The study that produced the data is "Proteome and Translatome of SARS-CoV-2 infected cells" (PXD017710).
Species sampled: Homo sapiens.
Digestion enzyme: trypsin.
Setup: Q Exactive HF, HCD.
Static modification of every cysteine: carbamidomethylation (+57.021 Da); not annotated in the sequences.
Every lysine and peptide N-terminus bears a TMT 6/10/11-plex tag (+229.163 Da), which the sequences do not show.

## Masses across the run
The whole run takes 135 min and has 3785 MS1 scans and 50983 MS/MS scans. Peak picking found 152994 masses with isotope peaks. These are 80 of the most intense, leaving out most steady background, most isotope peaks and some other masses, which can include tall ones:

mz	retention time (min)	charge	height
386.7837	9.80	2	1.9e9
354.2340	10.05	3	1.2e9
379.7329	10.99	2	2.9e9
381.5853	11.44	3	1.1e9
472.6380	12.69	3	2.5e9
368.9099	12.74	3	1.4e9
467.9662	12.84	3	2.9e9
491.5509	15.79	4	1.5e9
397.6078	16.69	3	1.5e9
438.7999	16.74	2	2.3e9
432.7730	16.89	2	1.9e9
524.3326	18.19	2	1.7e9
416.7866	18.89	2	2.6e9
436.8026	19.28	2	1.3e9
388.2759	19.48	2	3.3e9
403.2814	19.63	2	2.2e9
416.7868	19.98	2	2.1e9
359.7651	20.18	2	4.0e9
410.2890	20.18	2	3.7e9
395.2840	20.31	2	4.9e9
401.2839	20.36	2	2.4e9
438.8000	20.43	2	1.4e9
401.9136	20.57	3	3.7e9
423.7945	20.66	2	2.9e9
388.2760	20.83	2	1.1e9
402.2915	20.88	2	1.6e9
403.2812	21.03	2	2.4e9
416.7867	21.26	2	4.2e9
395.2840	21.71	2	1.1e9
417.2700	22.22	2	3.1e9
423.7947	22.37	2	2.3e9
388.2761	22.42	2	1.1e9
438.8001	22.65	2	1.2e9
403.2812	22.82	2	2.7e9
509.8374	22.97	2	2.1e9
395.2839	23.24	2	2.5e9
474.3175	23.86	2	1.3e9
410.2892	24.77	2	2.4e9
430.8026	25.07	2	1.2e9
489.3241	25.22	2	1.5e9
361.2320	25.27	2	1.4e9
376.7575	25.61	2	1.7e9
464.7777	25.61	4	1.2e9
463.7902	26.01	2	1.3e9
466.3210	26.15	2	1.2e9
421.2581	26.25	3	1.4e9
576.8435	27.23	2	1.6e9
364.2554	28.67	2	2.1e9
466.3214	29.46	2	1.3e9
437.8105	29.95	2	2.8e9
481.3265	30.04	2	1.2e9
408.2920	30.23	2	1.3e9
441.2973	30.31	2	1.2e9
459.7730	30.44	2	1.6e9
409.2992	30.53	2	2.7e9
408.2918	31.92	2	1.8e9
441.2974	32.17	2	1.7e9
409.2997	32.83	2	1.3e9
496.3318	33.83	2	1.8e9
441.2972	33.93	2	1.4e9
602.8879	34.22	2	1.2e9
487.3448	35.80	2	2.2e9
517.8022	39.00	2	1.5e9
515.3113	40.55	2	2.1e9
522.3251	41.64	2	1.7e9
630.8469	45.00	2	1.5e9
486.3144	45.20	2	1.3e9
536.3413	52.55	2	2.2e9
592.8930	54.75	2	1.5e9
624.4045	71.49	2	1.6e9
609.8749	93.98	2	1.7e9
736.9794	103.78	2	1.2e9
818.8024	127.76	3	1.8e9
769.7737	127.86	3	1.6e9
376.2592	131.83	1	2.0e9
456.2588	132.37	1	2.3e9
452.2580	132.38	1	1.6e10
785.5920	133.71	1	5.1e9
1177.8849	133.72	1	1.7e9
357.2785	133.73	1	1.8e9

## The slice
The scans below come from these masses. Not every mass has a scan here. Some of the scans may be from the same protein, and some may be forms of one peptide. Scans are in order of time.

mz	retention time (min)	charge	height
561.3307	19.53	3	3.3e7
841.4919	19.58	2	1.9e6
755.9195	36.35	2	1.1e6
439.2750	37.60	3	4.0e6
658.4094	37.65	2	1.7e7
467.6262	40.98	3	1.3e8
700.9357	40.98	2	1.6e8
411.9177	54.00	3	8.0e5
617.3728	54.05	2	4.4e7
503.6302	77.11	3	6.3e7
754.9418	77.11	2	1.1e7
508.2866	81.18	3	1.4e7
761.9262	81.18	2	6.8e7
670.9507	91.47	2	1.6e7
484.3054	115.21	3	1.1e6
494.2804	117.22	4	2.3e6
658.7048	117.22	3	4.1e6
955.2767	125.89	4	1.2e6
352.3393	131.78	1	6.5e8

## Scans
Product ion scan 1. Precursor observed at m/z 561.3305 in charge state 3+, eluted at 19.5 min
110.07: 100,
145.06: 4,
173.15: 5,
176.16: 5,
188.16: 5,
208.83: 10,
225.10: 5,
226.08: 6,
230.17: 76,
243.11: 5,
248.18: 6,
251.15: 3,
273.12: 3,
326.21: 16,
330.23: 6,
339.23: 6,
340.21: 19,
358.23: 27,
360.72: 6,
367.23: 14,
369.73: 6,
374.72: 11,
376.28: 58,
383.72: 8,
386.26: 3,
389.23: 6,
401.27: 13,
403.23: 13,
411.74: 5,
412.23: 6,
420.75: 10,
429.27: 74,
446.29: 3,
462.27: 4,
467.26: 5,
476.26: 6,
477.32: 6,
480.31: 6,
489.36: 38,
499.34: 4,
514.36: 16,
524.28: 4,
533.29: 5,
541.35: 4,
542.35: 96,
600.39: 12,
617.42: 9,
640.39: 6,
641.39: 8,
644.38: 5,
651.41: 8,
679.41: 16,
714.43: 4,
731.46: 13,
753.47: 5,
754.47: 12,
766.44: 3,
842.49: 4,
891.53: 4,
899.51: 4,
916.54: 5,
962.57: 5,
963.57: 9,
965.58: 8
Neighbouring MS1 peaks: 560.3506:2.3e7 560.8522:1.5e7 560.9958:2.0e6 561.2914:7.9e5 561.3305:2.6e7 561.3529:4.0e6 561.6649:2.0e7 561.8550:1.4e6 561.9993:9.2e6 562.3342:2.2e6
Fragment assignments: 376.28 = y1 +K, 489.36 = y2 +L, 617.42 = y3 +Q, 731.46 = y4 +N, 916.54 = y6 +GQ, 358.23 = b1 +Q, 429.27 = b2 +A, 542.35 = b3 +L, 679.41 = b4 +H, 340.21 = b4^2, 766.44 = b5 +S, 383.72 = b5^2, 412.23 = b6^2 +G, 476.26 = b7^2 +Q, 533.29 = b8^2 +N, 600.39 = y3-17, 714.43 = y4-17, 842.49 = y5-17, 899.51 = y6-17, 374.72 = b5-18^2, 403.23 = b6-18^2, 467.26 = b7-18^2, 524.28 = b8-18^2, 330.23 = a1, 401.27 = a2, 514.36 = a3, 651.41 = a4, 145.06 = int SG, 225.10 = int HS, 243.11 = int QN, 251.15 = int LH, 273.12 = int SGQ, 110.07 = imm(H), 230.17 = tag ion
Candidate sequences:
#1 QALHSGQNQLK [confident]

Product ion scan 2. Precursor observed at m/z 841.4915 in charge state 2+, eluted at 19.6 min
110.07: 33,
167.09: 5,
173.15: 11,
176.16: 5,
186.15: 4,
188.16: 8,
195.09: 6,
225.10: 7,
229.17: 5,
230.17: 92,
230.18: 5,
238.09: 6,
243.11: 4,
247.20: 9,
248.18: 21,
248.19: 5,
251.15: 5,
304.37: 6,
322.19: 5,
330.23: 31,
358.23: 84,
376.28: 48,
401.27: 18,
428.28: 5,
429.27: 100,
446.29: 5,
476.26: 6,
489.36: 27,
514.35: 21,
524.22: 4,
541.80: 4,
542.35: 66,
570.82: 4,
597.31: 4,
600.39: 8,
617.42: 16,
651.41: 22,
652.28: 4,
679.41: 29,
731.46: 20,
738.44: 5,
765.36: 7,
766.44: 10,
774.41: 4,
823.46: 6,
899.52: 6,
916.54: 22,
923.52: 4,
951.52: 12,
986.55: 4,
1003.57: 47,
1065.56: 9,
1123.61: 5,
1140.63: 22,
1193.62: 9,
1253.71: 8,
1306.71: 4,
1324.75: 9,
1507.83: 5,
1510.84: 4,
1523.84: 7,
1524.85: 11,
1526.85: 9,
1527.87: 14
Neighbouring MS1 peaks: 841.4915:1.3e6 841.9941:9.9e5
The same neutral mass as scan 1, at another charge and at about the same time. Recurring here: that scan's b4, b5, b7^2, y1, y2, y3, y4 and y6.
Fragment assignments: 376.28 = y1 +K, 489.36 = y2 +L, 617.42 = y3 +Q, 731.46 = y4 +N, 916.54 = y6 +GQ, 1003.57 = y7 +S, 1140.63 = y8 +H, 570.82 = y8^2, 1253.71 = y9 +L, 1324.75 = y10 +A, 358.23 = b1 +Q, 429.27 = b2 +A, 542.35 = b3 +L, 679.41 = b4 +H, 766.44 = b5 +S, 823.46 = b6 +G, 951.52 = b7 +Q, 476.26 = b7^2, 1065.56 = b8 +N, 1193.62 = b9 +Q, 597.31 = b9^2, 1306.71 = b10 +L, 600.39 = y3-17, 899.52 = y6-17, 986.55 = y7-17, 1123.61 = y8-17, 330.23 = a1, 401.27 = a2, 514.35 = a3, 651.41 = a4, 738.44 = a5, 923.52 = a7, 225.10 = int HS, 243.11 = int QN, 251.15 = int LH, 322.19 = int ALH, 110.07 = imm(H), 230.17 = tag ion
Candidate sequences:
#1 QALHSGQNQLK [confident]

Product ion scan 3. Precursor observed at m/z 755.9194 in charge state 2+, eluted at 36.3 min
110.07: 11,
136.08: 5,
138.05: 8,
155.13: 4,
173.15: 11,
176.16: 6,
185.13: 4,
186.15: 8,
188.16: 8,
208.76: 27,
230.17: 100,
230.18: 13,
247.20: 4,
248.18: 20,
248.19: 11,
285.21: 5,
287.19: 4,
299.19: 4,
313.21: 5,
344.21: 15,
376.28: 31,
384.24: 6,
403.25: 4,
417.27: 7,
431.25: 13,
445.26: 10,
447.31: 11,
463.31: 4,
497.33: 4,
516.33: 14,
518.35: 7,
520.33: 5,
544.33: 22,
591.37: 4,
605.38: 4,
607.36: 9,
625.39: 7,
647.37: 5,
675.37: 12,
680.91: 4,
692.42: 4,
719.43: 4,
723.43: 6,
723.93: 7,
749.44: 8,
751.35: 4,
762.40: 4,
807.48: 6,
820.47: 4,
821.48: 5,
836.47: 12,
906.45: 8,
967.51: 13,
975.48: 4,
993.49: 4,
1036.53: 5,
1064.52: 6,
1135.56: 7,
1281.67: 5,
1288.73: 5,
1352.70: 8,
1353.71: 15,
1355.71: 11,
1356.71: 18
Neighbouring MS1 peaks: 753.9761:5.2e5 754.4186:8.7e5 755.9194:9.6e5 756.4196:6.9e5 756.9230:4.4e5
Fragment assignments: 376.28 = y1 +K, 447.31 = y2 +A, 518.35 = y3 +A, 605.38 = y4 +S, 692.42 = y5 +S, 749.44 = y6 +G, 836.47 = y7 +S, 967.51 = y8 +M, 287.19 = b1 +G, 344.21 = b2 +G, 431.25 = b3 +S, 544.33 = b4 +L, 675.37 = b5 +M, 762.40 = b6 +S, 906.45 = b8 +GS, 993.49 = b9 +S, 1064.52 = b10 +A, 1135.56 = b11 +A, 975.48 = b9-18, 403.25 = a3, 516.33 = a4, 647.37 = a5, 1036.53 = a10, 230.17 = tag ion
Candidate sequences:
#1 GGSLMSGSSAAK [confident]

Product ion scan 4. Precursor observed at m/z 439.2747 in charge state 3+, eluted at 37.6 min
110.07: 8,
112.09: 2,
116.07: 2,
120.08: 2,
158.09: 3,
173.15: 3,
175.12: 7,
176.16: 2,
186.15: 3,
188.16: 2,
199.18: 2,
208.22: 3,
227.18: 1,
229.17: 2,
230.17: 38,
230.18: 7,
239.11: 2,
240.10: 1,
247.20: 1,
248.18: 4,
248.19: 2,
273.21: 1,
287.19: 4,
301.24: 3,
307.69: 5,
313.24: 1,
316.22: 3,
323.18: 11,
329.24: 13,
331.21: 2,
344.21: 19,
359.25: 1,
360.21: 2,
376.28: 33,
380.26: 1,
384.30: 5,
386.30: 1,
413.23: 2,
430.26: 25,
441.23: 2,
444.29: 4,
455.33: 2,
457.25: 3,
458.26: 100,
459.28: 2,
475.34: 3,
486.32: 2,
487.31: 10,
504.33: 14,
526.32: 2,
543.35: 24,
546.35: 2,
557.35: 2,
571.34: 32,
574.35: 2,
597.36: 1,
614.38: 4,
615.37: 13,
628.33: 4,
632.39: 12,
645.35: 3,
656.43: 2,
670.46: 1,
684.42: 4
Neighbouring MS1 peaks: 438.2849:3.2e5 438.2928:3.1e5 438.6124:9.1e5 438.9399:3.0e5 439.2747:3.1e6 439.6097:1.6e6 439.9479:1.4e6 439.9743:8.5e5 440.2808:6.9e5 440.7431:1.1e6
Fragment assignments: 376.28 = y1 +K, 504.33 = y2 +Q, 632.39 = y3 +Q, 344.21 = b1 +N, 458.26 = b2 +N, 571.34 = b3 +L, 684.42 = b4 +I, 359.25 = y1-17, 486.32 = y2-18, 487.31 = y2-17, 614.38 = y3-18, 615.37 = y3-17, 441.23 = b2-17, 316.22 = a1, 430.26 = a2, 543.35 = a3, 656.43 = a4, 199.18 = int LI-28, 227.18 = int LI, 230.17 = tag ion
Candidate sequences:
#1 NNLIQQK [confident]

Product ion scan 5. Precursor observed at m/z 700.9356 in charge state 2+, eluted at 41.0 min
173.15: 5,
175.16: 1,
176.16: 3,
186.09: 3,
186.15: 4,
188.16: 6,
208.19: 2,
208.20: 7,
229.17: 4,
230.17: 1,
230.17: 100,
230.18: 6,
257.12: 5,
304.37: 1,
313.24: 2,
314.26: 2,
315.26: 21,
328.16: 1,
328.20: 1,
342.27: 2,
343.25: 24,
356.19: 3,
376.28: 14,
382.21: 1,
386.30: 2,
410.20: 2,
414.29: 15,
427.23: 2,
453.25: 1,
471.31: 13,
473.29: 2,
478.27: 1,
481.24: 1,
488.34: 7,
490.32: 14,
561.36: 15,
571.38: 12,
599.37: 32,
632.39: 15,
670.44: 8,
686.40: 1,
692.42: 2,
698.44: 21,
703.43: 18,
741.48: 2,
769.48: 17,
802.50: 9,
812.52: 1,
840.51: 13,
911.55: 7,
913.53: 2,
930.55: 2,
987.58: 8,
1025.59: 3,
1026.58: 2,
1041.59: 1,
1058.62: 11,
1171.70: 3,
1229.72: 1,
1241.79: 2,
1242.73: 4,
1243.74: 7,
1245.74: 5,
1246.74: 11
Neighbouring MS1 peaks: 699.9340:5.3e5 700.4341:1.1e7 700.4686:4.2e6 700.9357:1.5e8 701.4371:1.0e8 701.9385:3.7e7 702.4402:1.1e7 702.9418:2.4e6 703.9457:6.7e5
Fragment assignments: 376.28 = y1 +K, 490.32 = y2 +N, 561.36 = y3 +A, 632.39 = y4 +A, 703.43 = y5 +A, 802.50 = y6 +V, 930.55 = y7 +Q, 987.58 = y8 +G, 1058.62 = y9 +A, 343.25 = b1 +I, 414.29 = b2 +A, 471.31 = b3 +G, 599.37 = b4 +Q, 698.44 = b5 +V, 769.48 = b6 +A, 840.51 = b7 +A, 911.55 = b8 +A, 1025.59 = b9 +N, 473.29 = y2-17, 686.40 = y5-17, 913.53 = y7-17, 1041.59 = y9-17, 315.26 = a1, 386.30 = a2, 571.38 = a4, 670.44 = a5, 741.48 = a6, 812.52 = a7, 692.42 = prec-17^2, 186.09 = int GQ, 257.12 = int AGQ, 328.16 = int AAAN, 356.19 = int AGQV, 230.17 = tag ion
Candidate sequences:
#1 IAGQVAAANK [confident]

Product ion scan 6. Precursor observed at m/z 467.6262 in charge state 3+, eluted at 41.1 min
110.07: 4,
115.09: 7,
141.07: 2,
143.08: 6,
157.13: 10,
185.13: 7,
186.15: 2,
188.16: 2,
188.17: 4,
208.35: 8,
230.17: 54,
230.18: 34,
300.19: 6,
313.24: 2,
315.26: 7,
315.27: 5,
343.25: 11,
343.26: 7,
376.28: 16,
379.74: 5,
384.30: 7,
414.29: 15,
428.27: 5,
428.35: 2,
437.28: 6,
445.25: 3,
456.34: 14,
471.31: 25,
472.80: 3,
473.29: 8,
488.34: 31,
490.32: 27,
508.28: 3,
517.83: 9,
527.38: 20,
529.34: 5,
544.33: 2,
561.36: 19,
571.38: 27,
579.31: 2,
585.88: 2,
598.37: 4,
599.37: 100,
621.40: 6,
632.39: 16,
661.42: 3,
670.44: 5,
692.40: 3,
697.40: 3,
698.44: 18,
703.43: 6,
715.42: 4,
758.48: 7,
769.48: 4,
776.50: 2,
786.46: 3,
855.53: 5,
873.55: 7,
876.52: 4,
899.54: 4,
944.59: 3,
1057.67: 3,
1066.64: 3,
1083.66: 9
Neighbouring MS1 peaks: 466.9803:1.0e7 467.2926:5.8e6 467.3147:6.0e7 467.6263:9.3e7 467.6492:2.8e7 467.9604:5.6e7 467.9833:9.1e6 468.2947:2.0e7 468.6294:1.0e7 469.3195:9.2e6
Same neutral mass as scan 5, in a different charge state and at about the same time. Shared peaks include scan 5's b4, b5, b6, y1, y2, y3, y4 and y5.
Fragment assignments: 376.28 = y1 +K, 490.32 = y2 +N, 561.36 = y3 +A, 632.39 = y4 +A, 703.43 = y5 +A, 343.25 = b1 +I, 414.29 = b2 +A, 471.31 = b3 +G, 599.37 = b4 +Q, 698.44 = b5 +V, 769.48 = b6 +A, 473.29 = y2-17, 544.33 = y3-17, 315.26 = a1, 571.38 = a4, 670.44 = a5, 115.09 = int AA-28, 143.08 = int AA, 230.17 = tag ion
Candidate sequences:
#1 IAGQVAAANK [confident]

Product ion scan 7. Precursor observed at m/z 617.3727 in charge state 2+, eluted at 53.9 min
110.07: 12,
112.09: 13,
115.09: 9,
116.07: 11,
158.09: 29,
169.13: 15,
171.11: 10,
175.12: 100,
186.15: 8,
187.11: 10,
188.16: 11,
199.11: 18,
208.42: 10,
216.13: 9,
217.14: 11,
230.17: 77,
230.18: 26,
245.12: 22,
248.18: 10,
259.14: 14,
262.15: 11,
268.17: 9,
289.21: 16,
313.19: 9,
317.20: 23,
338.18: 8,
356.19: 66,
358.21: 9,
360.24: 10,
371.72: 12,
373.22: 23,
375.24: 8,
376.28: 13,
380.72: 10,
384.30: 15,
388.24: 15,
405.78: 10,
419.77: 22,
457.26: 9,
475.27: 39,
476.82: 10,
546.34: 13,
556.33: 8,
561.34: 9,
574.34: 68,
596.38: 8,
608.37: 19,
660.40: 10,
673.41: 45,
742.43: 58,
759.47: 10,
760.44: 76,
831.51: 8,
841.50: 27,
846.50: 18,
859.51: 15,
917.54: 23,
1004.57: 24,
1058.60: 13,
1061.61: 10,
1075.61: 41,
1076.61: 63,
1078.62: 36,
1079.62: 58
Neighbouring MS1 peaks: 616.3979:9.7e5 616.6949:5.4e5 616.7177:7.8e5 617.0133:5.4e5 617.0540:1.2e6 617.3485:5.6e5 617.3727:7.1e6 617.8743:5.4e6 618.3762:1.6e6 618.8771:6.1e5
Fragment assignments: 175.12 = y1 +R, 262.15 = y2 +S, 375.24 = y3 +I, 561.34 = y5 +SV, 660.40 = y6 +V, 759.47 = y7 +V, 846.50 = y8 +S, 917.54 = y9 +A, 317.20 = b1 +S, 388.24 = b2 +A, 475.27 = b3 +S, 574.34 = b4 +V, 673.41 = b5 +V, 760.44 = b6 +S, 859.51 = b7 +V, 158.09 = y1-17, 245.12 = y2-17, 358.21 = y3-17, 457.26 = b3-18, 556.33 = b4-18, 742.43 = b6-18, 841.50 = b7-18, 289.21 = a1, 360.24 = a2, 546.34 = a4, 831.51 = a7, 608.37 = prec-18^2, 187.11 = int SV, 112.09 = imm(R-17), 230.17 = tag ion
Candidate sequences:
#1 SASVVSVISR [confident]

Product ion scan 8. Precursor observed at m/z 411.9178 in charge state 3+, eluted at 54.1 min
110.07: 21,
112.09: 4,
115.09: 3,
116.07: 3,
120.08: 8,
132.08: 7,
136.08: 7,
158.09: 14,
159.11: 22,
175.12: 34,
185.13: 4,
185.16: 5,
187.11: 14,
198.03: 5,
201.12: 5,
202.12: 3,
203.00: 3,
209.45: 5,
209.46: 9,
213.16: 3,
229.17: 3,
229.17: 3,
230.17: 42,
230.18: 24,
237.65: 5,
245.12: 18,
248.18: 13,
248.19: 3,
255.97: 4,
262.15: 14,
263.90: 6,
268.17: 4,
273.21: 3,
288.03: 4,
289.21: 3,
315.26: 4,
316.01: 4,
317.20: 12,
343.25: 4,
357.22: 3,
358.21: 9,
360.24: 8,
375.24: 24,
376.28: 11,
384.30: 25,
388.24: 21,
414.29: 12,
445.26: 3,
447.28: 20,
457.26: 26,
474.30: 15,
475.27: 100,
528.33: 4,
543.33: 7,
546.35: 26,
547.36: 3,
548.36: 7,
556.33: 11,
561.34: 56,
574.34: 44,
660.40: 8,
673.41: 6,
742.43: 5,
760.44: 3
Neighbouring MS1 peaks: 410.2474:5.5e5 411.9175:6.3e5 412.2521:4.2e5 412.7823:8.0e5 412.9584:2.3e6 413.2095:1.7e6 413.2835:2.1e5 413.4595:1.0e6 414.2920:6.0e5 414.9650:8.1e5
Same neutral mass as scan 7, in a different charge state and at about the same time. The peaks in common include scan 7's b4, b5, b6, y1, y2, y3, y5 and y6.
Fragment assignments: 175.12 = y1 +R, 262.15 = y2 +S, 375.24 = y3 +I, 474.30 = y4 +V, 561.34 = y5 +S, 660.40 = y6 +V, 317.20 = b1 +S, 388.24 = b2 +A, 475.27 = b3 +S, 574.34 = b4 +V, 673.41 = b5 +V, 760.44 = b6 +S, 158.09 = y1-17, 245.12 = y2-17, 357.22 = y3-18, 358.21 = y3-17, 543.33 = y5-18, 457.26 = b3-18, 556.33 = b4-18, 742.43 = b6-18, 289.21 = a1, 360.24 = a2, 447.28 = a3, 546.35 = a4, 159.11 = int SV-28, 185.16 = int VI-28, 187.11 = int SV, 201.12 = int IS, 213.16 = int VI, 112.09 = imm(R-17), 230.17 = tag ion
Candidate sequences:
#1 SASVVSVISR [confident]

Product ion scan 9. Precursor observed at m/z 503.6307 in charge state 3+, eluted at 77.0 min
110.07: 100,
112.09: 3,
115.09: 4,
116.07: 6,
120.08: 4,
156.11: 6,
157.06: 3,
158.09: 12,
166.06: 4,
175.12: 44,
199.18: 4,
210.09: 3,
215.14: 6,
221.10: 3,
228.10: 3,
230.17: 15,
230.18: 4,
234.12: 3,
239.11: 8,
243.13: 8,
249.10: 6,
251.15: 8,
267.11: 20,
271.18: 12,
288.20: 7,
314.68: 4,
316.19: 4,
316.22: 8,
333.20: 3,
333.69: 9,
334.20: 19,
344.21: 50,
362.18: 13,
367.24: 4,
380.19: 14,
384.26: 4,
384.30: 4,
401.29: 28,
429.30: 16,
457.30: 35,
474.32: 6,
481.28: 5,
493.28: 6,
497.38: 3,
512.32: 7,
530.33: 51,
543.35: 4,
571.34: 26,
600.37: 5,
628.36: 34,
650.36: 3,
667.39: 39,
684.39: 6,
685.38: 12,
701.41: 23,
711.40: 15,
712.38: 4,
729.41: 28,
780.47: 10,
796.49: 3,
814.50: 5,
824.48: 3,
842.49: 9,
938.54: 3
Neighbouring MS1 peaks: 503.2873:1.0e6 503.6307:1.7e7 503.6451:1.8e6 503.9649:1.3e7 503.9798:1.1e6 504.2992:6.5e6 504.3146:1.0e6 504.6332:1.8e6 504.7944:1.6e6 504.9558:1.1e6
Fragment assignments: 175.12 = y1 +R, 288.20 = y2 +L, 401.29 = y3 +L, 530.33 = y4 +E, 667.39 = y5 +H, 334.20 = y5^2, 780.47 = y6 +L, 938.54 = y8 +GT, 344.21 = b1 +N, 457.30 = b2 +L, 571.34 = b3 +N, 628.36 = b4 +G, 729.41 = b5 +T, 842.49 = b6 +L, 158.09 = y1-17, 271.18 = y2-17, 384.26 = y3-17, 512.32 = y4-18, 650.36 = y5-17, 711.40 = b5-18, 712.38 = b5-17, 824.48 = b6-18, 481.28 = b7-18^2, 316.22 = a1, 429.30 = a2, 543.35 = a3, 600.37 = a4, 701.41 = a5, 814.50 = a6, 215.14 = int TL, 239.11 = int HE-28, 243.13 = int EL, 249.10 = int HE-18, 251.15 = int LH, 267.11 = int HE, 362.18 = int LHE-18, 380.19 = int LHE, 493.28 = int LHEL, 110.07 = imm(H), 112.09 = imm(R-17), 230.17 = tag ion
Candidate sequences:
#1 NLNGTLHELLR [confident]

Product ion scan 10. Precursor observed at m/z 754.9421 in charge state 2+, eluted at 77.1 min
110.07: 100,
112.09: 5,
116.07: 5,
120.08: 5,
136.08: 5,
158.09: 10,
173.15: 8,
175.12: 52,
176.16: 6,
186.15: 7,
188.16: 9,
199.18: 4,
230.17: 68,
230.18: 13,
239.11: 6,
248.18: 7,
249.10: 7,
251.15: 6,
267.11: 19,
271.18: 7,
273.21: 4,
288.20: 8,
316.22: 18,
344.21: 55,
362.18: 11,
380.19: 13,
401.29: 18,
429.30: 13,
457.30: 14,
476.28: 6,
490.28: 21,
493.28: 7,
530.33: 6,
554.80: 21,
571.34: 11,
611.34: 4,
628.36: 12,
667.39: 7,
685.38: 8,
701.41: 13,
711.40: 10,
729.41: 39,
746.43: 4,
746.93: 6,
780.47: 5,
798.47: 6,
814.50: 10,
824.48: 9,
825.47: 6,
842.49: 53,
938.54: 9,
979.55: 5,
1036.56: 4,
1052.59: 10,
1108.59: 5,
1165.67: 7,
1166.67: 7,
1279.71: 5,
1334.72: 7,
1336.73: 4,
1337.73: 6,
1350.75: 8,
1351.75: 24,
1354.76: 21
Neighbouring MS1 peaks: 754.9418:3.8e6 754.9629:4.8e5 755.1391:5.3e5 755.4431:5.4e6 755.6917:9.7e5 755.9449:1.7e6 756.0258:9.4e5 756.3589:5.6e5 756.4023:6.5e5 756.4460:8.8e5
The same neutral mass as scan 9, at another charge and at about the same time. Shared peaks include scan 9's b6, y1, y2, y3, y4, y5, y6 and y8.
Fragment assignments: 175.12 = y1 +R, 288.20 = y2 +L, 401.29 = y3 +L, 530.33 = y4 +E, 667.39 = y5 +H, 780.47 = y6 +L, 938.54 = y8 +GT, 1052.59 = y9 +N, 1165.67 = y10 +L, 344.21 = b1 +N, 457.30 = b2 +L, 571.34 = b3 +N, 628.36 = b4 +G, 729.41 = b5 +T, 842.49 = b6 +L, 979.55 = b7 +H, 490.28 = b7^2, 1108.59 = b8 +E, 554.80 = b8^2, 611.34 = b9^2 +L, 158.09 = y1-17, 271.18 = y2-17, 711.40 = b5-18, 824.48 = b6-18, 825.47 = b6-17, 316.22 = a1, 429.30 = a2, 701.41 = a5, 814.50 = a6, 746.43 = prec-17^2, 239.11 = int HE-28, 249.10 = int HE-18, 251.15 = int LH, 267.11 = int HE, 362.18 = int LHE-18, 380.19 = int LHE, 493.28 = int LHEL, 110.07 = imm(H), 112.09 = imm(R-17), 230.17 = tag ion, 746.93 = prec-17^2 isotope, 1166.67 = y10 isotope
Candidate sequences:
#1 NLNGTLHELLR [confident]

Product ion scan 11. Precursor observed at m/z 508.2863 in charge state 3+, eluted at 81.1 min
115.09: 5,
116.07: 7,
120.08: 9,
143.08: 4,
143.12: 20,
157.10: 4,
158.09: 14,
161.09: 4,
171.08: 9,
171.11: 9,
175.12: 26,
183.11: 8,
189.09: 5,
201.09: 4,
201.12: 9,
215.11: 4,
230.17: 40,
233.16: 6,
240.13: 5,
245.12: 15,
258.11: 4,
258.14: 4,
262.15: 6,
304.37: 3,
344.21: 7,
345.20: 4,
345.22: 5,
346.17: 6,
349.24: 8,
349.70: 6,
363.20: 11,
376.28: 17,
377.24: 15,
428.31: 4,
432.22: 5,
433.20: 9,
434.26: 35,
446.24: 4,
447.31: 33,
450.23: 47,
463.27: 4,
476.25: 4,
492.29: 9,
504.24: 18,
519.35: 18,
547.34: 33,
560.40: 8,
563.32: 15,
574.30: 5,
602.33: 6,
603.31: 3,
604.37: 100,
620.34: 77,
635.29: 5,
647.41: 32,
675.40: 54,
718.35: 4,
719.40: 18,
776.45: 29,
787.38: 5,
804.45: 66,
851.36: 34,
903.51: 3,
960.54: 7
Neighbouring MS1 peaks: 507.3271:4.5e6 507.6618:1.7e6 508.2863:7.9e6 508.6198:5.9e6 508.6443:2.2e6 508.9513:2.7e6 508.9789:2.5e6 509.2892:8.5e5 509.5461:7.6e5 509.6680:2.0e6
Fragment assignments: 175.12 = y1 +R, 262.15 = y2 +S, 363.20 = y3 +T, 450.23 = y4 +S, 563.32 = y5 +I, 620.34 = y6 +G, 719.40 = y7 +V, 377.24 = b1 +F, 434.26 = b2 +G, 547.34 = b3 +L, 604.37 = b4 +G, 675.40 = b5 +A, 804.45 = b6 +E, 903.51 = b7 +V, 960.54 = b8 +G, 158.09 = y1-17, 245.12 = y2-17, 346.17 = y3-17, 432.22 = y4-18, 433.20 = y4-17, 602.33 = y6-18, 603.31 = y6-17, 349.24 = a1, 519.35 = a3, 647.41 = a5, 776.45 = a6, 143.12 = int GL-28, 157.10 = int VG, 161.09 = int ST-28, 171.08 = int ST-18, 171.11 = int GL, 183.11 = int IS-18, 189.09 = int ST, 201.09 = int AE, 201.12 = int IS, 240.13 = int GIS-18, 258.11 = int GAE, 258.14 = int GIS, 120.08 = imm(F), 230.17 = tag ion
Candidate sequences:
#1 FGLGAEVGISTSR [confident]

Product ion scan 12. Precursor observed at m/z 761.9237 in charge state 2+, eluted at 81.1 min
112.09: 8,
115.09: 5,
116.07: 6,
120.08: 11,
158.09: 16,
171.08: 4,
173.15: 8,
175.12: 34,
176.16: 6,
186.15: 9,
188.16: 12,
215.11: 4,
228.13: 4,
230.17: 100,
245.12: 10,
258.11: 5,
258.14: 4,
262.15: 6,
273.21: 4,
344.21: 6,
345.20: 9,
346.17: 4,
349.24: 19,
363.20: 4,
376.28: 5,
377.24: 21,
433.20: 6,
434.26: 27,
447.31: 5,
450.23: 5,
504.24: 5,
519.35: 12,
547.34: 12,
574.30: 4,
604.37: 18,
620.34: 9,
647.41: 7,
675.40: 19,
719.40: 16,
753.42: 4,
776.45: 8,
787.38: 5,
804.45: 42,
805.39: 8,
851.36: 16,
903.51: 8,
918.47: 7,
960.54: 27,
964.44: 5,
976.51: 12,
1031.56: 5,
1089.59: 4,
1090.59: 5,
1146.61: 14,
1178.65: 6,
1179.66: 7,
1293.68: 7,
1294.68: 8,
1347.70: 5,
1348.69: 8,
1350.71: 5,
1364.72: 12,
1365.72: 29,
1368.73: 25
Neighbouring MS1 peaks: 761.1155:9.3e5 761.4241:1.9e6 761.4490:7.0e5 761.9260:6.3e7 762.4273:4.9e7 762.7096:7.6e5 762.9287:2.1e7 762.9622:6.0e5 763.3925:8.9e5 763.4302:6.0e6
The same neutral mass as scan 11, at another charge and at about the same time. Shared peaks include scan 11's b7, b8, y1, y2, y3, y4, y6 and y7.
Fragment assignments: 175.12 = y1 +R, 262.15 = y2 +S, 363.20 = y3 +T, 450.23 = y4 +S, 620.34 = y6 +GI, 719.40 = y7 +V, 976.51 = y10 +GAE, 1089.59 = y11 +L, 1146.61 = y12 +G, 377.24 = b1 +F, 434.26 = b2 +G, 547.34 = b3 +L, 604.37 = b4 +G, 675.40 = b5 +A, 804.45 = b6 +E, 903.51 = b7 +V, 960.54 = b8 +G, 158.09 = y1-17, 245.12 = y2-17, 346.17 = y3-17, 433.20 = y4-17, 349.24 = a1, 519.35 = a3, 647.41 = a5, 776.45 = a6, 228.13 = int GLG, 258.11 = int GAE, 258.14 = int GIS, 112.09 = imm(R-17), 120.08 = imm(F), 230.17 = tag ion, 1090.59 = y11 isotope
Candidate sequences:
#1 FGLGAEVGISTSR [confident]

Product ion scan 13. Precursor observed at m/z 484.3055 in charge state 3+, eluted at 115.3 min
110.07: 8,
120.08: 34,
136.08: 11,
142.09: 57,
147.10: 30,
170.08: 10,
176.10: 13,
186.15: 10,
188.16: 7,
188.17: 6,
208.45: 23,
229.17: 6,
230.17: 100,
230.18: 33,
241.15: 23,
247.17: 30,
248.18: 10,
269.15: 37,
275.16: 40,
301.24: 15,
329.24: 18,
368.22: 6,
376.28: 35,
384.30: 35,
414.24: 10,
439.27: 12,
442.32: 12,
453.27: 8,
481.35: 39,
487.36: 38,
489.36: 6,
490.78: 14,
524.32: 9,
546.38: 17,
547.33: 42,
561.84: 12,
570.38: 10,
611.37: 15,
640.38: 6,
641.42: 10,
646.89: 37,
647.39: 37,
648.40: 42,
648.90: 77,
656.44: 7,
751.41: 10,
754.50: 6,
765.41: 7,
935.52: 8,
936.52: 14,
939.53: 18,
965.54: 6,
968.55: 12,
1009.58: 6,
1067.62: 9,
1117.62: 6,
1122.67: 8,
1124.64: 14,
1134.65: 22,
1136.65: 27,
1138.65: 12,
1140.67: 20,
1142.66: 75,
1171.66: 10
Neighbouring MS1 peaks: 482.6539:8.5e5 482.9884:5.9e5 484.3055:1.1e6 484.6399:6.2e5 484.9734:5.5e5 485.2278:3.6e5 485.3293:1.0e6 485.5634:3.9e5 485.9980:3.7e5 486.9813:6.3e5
Fragment assignments: 376.28 = y1 +K, 489.36 = y2 +L, 546.38 = y3 +G, 1009.58 = y7, 1122.67 = y8 +L, 561.84 = y8^2, 329.24 = b1 +V, 442.32 = b2 +L, 570.38 = b3 +Q, 641.42 = b4 +A, 754.50 = b5 +L, 301.24 = a1, 230.17 = tag ion
Candidate sequences:
#1 VLQALEGLK, carrying a sodium ion in place of a proton (+21.982 Da) at an undetermined site [tentative]

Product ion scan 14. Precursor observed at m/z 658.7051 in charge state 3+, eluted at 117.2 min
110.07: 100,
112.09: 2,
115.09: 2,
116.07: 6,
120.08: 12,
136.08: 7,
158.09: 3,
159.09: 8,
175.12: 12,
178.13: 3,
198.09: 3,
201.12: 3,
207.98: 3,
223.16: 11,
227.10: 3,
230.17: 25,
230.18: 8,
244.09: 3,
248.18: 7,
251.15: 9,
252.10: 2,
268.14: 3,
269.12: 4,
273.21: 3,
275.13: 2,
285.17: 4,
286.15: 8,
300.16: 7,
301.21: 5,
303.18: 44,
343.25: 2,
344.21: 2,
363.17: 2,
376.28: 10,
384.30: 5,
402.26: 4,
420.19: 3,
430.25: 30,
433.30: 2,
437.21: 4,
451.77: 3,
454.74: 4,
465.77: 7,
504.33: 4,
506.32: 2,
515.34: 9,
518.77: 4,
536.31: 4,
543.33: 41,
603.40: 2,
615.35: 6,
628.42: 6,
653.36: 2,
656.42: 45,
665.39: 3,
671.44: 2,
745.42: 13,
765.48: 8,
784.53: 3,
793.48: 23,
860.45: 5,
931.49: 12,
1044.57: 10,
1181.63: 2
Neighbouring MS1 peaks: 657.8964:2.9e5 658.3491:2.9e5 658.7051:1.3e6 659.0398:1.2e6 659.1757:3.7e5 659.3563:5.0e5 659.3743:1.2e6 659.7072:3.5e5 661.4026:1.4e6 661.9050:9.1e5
Fragment assignments: 175.12 = y1 +R, 303.18 = y2 +Q, 745.42 = y6, 860.45 = y7 +D, 931.49 = y8 +A, 1044.57 = y9 +L, 1181.63 = y10 +H, 301.21 = b1 +A, 430.25 = b2 +E, 543.33 = b3 +I, 656.42 = b4 +I, 793.48 = b5 +H, 465.77 = b6^2 +H, 615.35 = b9^2 +LAD, 158.09 = y1-17, 285.17 = y2-18, 286.15 = y2-17, 273.21 = a1, 402.26 = a2, 515.34 = a3, 628.42 = a4, 765.48 = a5, 223.16 = int IH-28, 244.09 = int DQ, 251.15 = int IH, 275.13 = int HH, 300.16 = int LAD, 437.21 = int HLAD, 110.07 = imm(H), 112.09 = imm(R-17), 230.17 = tag ion
Candidate sequences:
#1 AEIIHHLADLLTDQR [confident]

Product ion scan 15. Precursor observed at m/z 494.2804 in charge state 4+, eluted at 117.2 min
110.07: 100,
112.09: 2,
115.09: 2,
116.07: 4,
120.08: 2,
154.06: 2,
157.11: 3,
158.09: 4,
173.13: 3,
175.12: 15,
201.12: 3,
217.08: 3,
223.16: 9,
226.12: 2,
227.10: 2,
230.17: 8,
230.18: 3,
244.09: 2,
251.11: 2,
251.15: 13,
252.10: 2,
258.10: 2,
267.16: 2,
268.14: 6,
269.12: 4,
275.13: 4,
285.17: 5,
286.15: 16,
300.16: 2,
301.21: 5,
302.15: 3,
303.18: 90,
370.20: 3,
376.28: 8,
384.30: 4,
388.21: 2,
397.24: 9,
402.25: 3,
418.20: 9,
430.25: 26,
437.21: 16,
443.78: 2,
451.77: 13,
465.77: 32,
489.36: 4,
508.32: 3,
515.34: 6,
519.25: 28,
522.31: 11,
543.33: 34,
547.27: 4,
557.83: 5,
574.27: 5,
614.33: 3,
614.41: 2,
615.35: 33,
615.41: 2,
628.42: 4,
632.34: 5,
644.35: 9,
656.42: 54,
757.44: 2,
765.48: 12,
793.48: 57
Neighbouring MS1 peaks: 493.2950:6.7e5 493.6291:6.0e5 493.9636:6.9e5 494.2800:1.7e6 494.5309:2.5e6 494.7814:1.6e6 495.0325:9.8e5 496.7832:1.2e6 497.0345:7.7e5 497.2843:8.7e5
The same neutral mass as scan 14, at another charge and at about the same time. Shared peaks include scan 14's b2, b3, b4, b5, b6^2, b9^2, y1 and y2.
Fragment assignments: 175.12 = y1 +R, 303.18 = y2 +Q, 418.20 = y3 +D, 519.25 = y4 +T, 632.34 = y5 +L, 301.21 = b1 +A, 430.25 = b2 +E, 543.33 = b3 +I, 656.42 = b4 +I, 793.48 = b5 +H, 397.24 = b5^2, 465.77 = b6^2 +H, 522.31 = b7^2 +L, 557.83 = b8^2 +A, 615.35 = b9^2 +D, 157.11 = y1-18, 158.09 = y1-17, 285.17 = y2-18, 286.15 = y2-17, 614.33 = y5-18, 402.25 = a2, 515.34 = a3, 628.42 = a4, 765.48 = a5, 217.08 = int TD, 223.16 = int IH-28, 244.09 = int DQ, 251.15 = int IH, 275.13 = int HH, 300.16 = int LAD, 388.21 = int IHH, 437.21 = int HLAD, 110.07 = imm(H), 112.09 = imm(R-17), 230.17 = tag ion
Candidate sequences:
#1 AEIIHHLADLLTDQR [confident]

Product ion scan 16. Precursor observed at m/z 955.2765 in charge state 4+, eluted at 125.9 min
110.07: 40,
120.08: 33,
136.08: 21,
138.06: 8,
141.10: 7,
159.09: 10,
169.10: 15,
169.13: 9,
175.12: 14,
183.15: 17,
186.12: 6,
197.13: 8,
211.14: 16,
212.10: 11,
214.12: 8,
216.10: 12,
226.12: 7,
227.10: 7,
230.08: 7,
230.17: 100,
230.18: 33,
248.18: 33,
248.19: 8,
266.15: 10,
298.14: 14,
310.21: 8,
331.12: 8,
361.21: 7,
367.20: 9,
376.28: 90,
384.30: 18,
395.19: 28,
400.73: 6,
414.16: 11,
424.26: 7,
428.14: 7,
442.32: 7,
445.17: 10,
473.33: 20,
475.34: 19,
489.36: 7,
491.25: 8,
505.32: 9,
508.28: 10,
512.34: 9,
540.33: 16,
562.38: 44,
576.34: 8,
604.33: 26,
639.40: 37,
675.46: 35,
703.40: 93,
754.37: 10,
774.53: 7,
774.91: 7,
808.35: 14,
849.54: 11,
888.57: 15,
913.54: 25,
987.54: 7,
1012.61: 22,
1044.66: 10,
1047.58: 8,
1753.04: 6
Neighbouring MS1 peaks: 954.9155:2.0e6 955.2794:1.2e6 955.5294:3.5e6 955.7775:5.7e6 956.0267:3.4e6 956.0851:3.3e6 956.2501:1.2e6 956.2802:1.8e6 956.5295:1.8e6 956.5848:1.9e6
Fragment assignments: 376.28 = y1 +K, 475.34 = y2 +V, 562.38 = y3 +S, 675.46 = y4 +I, 774.53 = y5 +V, 888.57 = y6 +N, 1044.66 = y8 +GV, 491.25 = b2 +M(ox)N, 604.33 = b3 +I, 703.40 = b4 +V, 913.54 = b6 +PI, 1012.61 = b7 +V, 540.33 = b3-64, 639.40 = b4-64, 849.54 = b6-64, 576.34 = a3, 266.15 = int PPA, 298.14 = int PAE, 310.21 = int IVP, 331.12 = int TND, 395.19 = int PPAE, 414.16 = int PNSD, 424.26 = int NIVP, 445.17 = int NTND, 230.17 = tag ion
Candidate sequences:
#1 M(ox)NIVPIVNTNDAVVPPAEPNSDLQGVNVISVK [fairly confident]

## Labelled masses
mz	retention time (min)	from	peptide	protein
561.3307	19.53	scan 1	QALHSGQNQLK	ALDH18A1
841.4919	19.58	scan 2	QALHSGQNQLK	ALDH18A1
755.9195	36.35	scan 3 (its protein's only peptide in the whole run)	GGSLMSGSSAAK	ARFGEF3 (rests on one peptide)
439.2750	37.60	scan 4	NNLIQQK	MBNL1 (or a close relative)
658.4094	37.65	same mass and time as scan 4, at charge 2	NNLIQQK	MBNL1 (or a close relative)
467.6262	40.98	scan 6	IAGQVAAANK	RPS19
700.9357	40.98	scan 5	IAGQVAAANK	RPS19
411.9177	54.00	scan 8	SASVVSVISR	DAD1
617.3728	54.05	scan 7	SASVVSVISR	DAD1
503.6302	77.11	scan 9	NLNGTLHELLR	ALDH18A1
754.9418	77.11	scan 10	NLNGTLHELLR	ALDH18A1
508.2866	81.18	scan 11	FGLGAEVGISTSR	ALDH18A1
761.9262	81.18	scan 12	FGLGAEVGISTSR	ALDH18A1
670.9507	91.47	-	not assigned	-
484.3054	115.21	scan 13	VLQALEGLK, carrying a sodium ion in place of a proton (+21.982 Da) at an undetermined site (only a guess)	RPS19, if the peptide is right
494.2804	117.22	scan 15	AEIIHHLADLLTDQR	ALDH18A1
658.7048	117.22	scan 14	AEIIHHLADLLTDQR	ALDH18A1
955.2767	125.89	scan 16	M(ox)NIVPIVNTNDAVVPPAEPNSDLQGVNVISVK	ALDH18A1
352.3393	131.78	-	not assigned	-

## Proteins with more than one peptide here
- Scans 1, 2, 9, 10, 11, 12, 14, 15 and 16: 5 peptides of Delta-1-pyrroline-5-carboxylate synthase (ALDH18A1, P54886). These scans cover residues 139-149, 202-244, 386-400 and 733-745 of its 795 residues.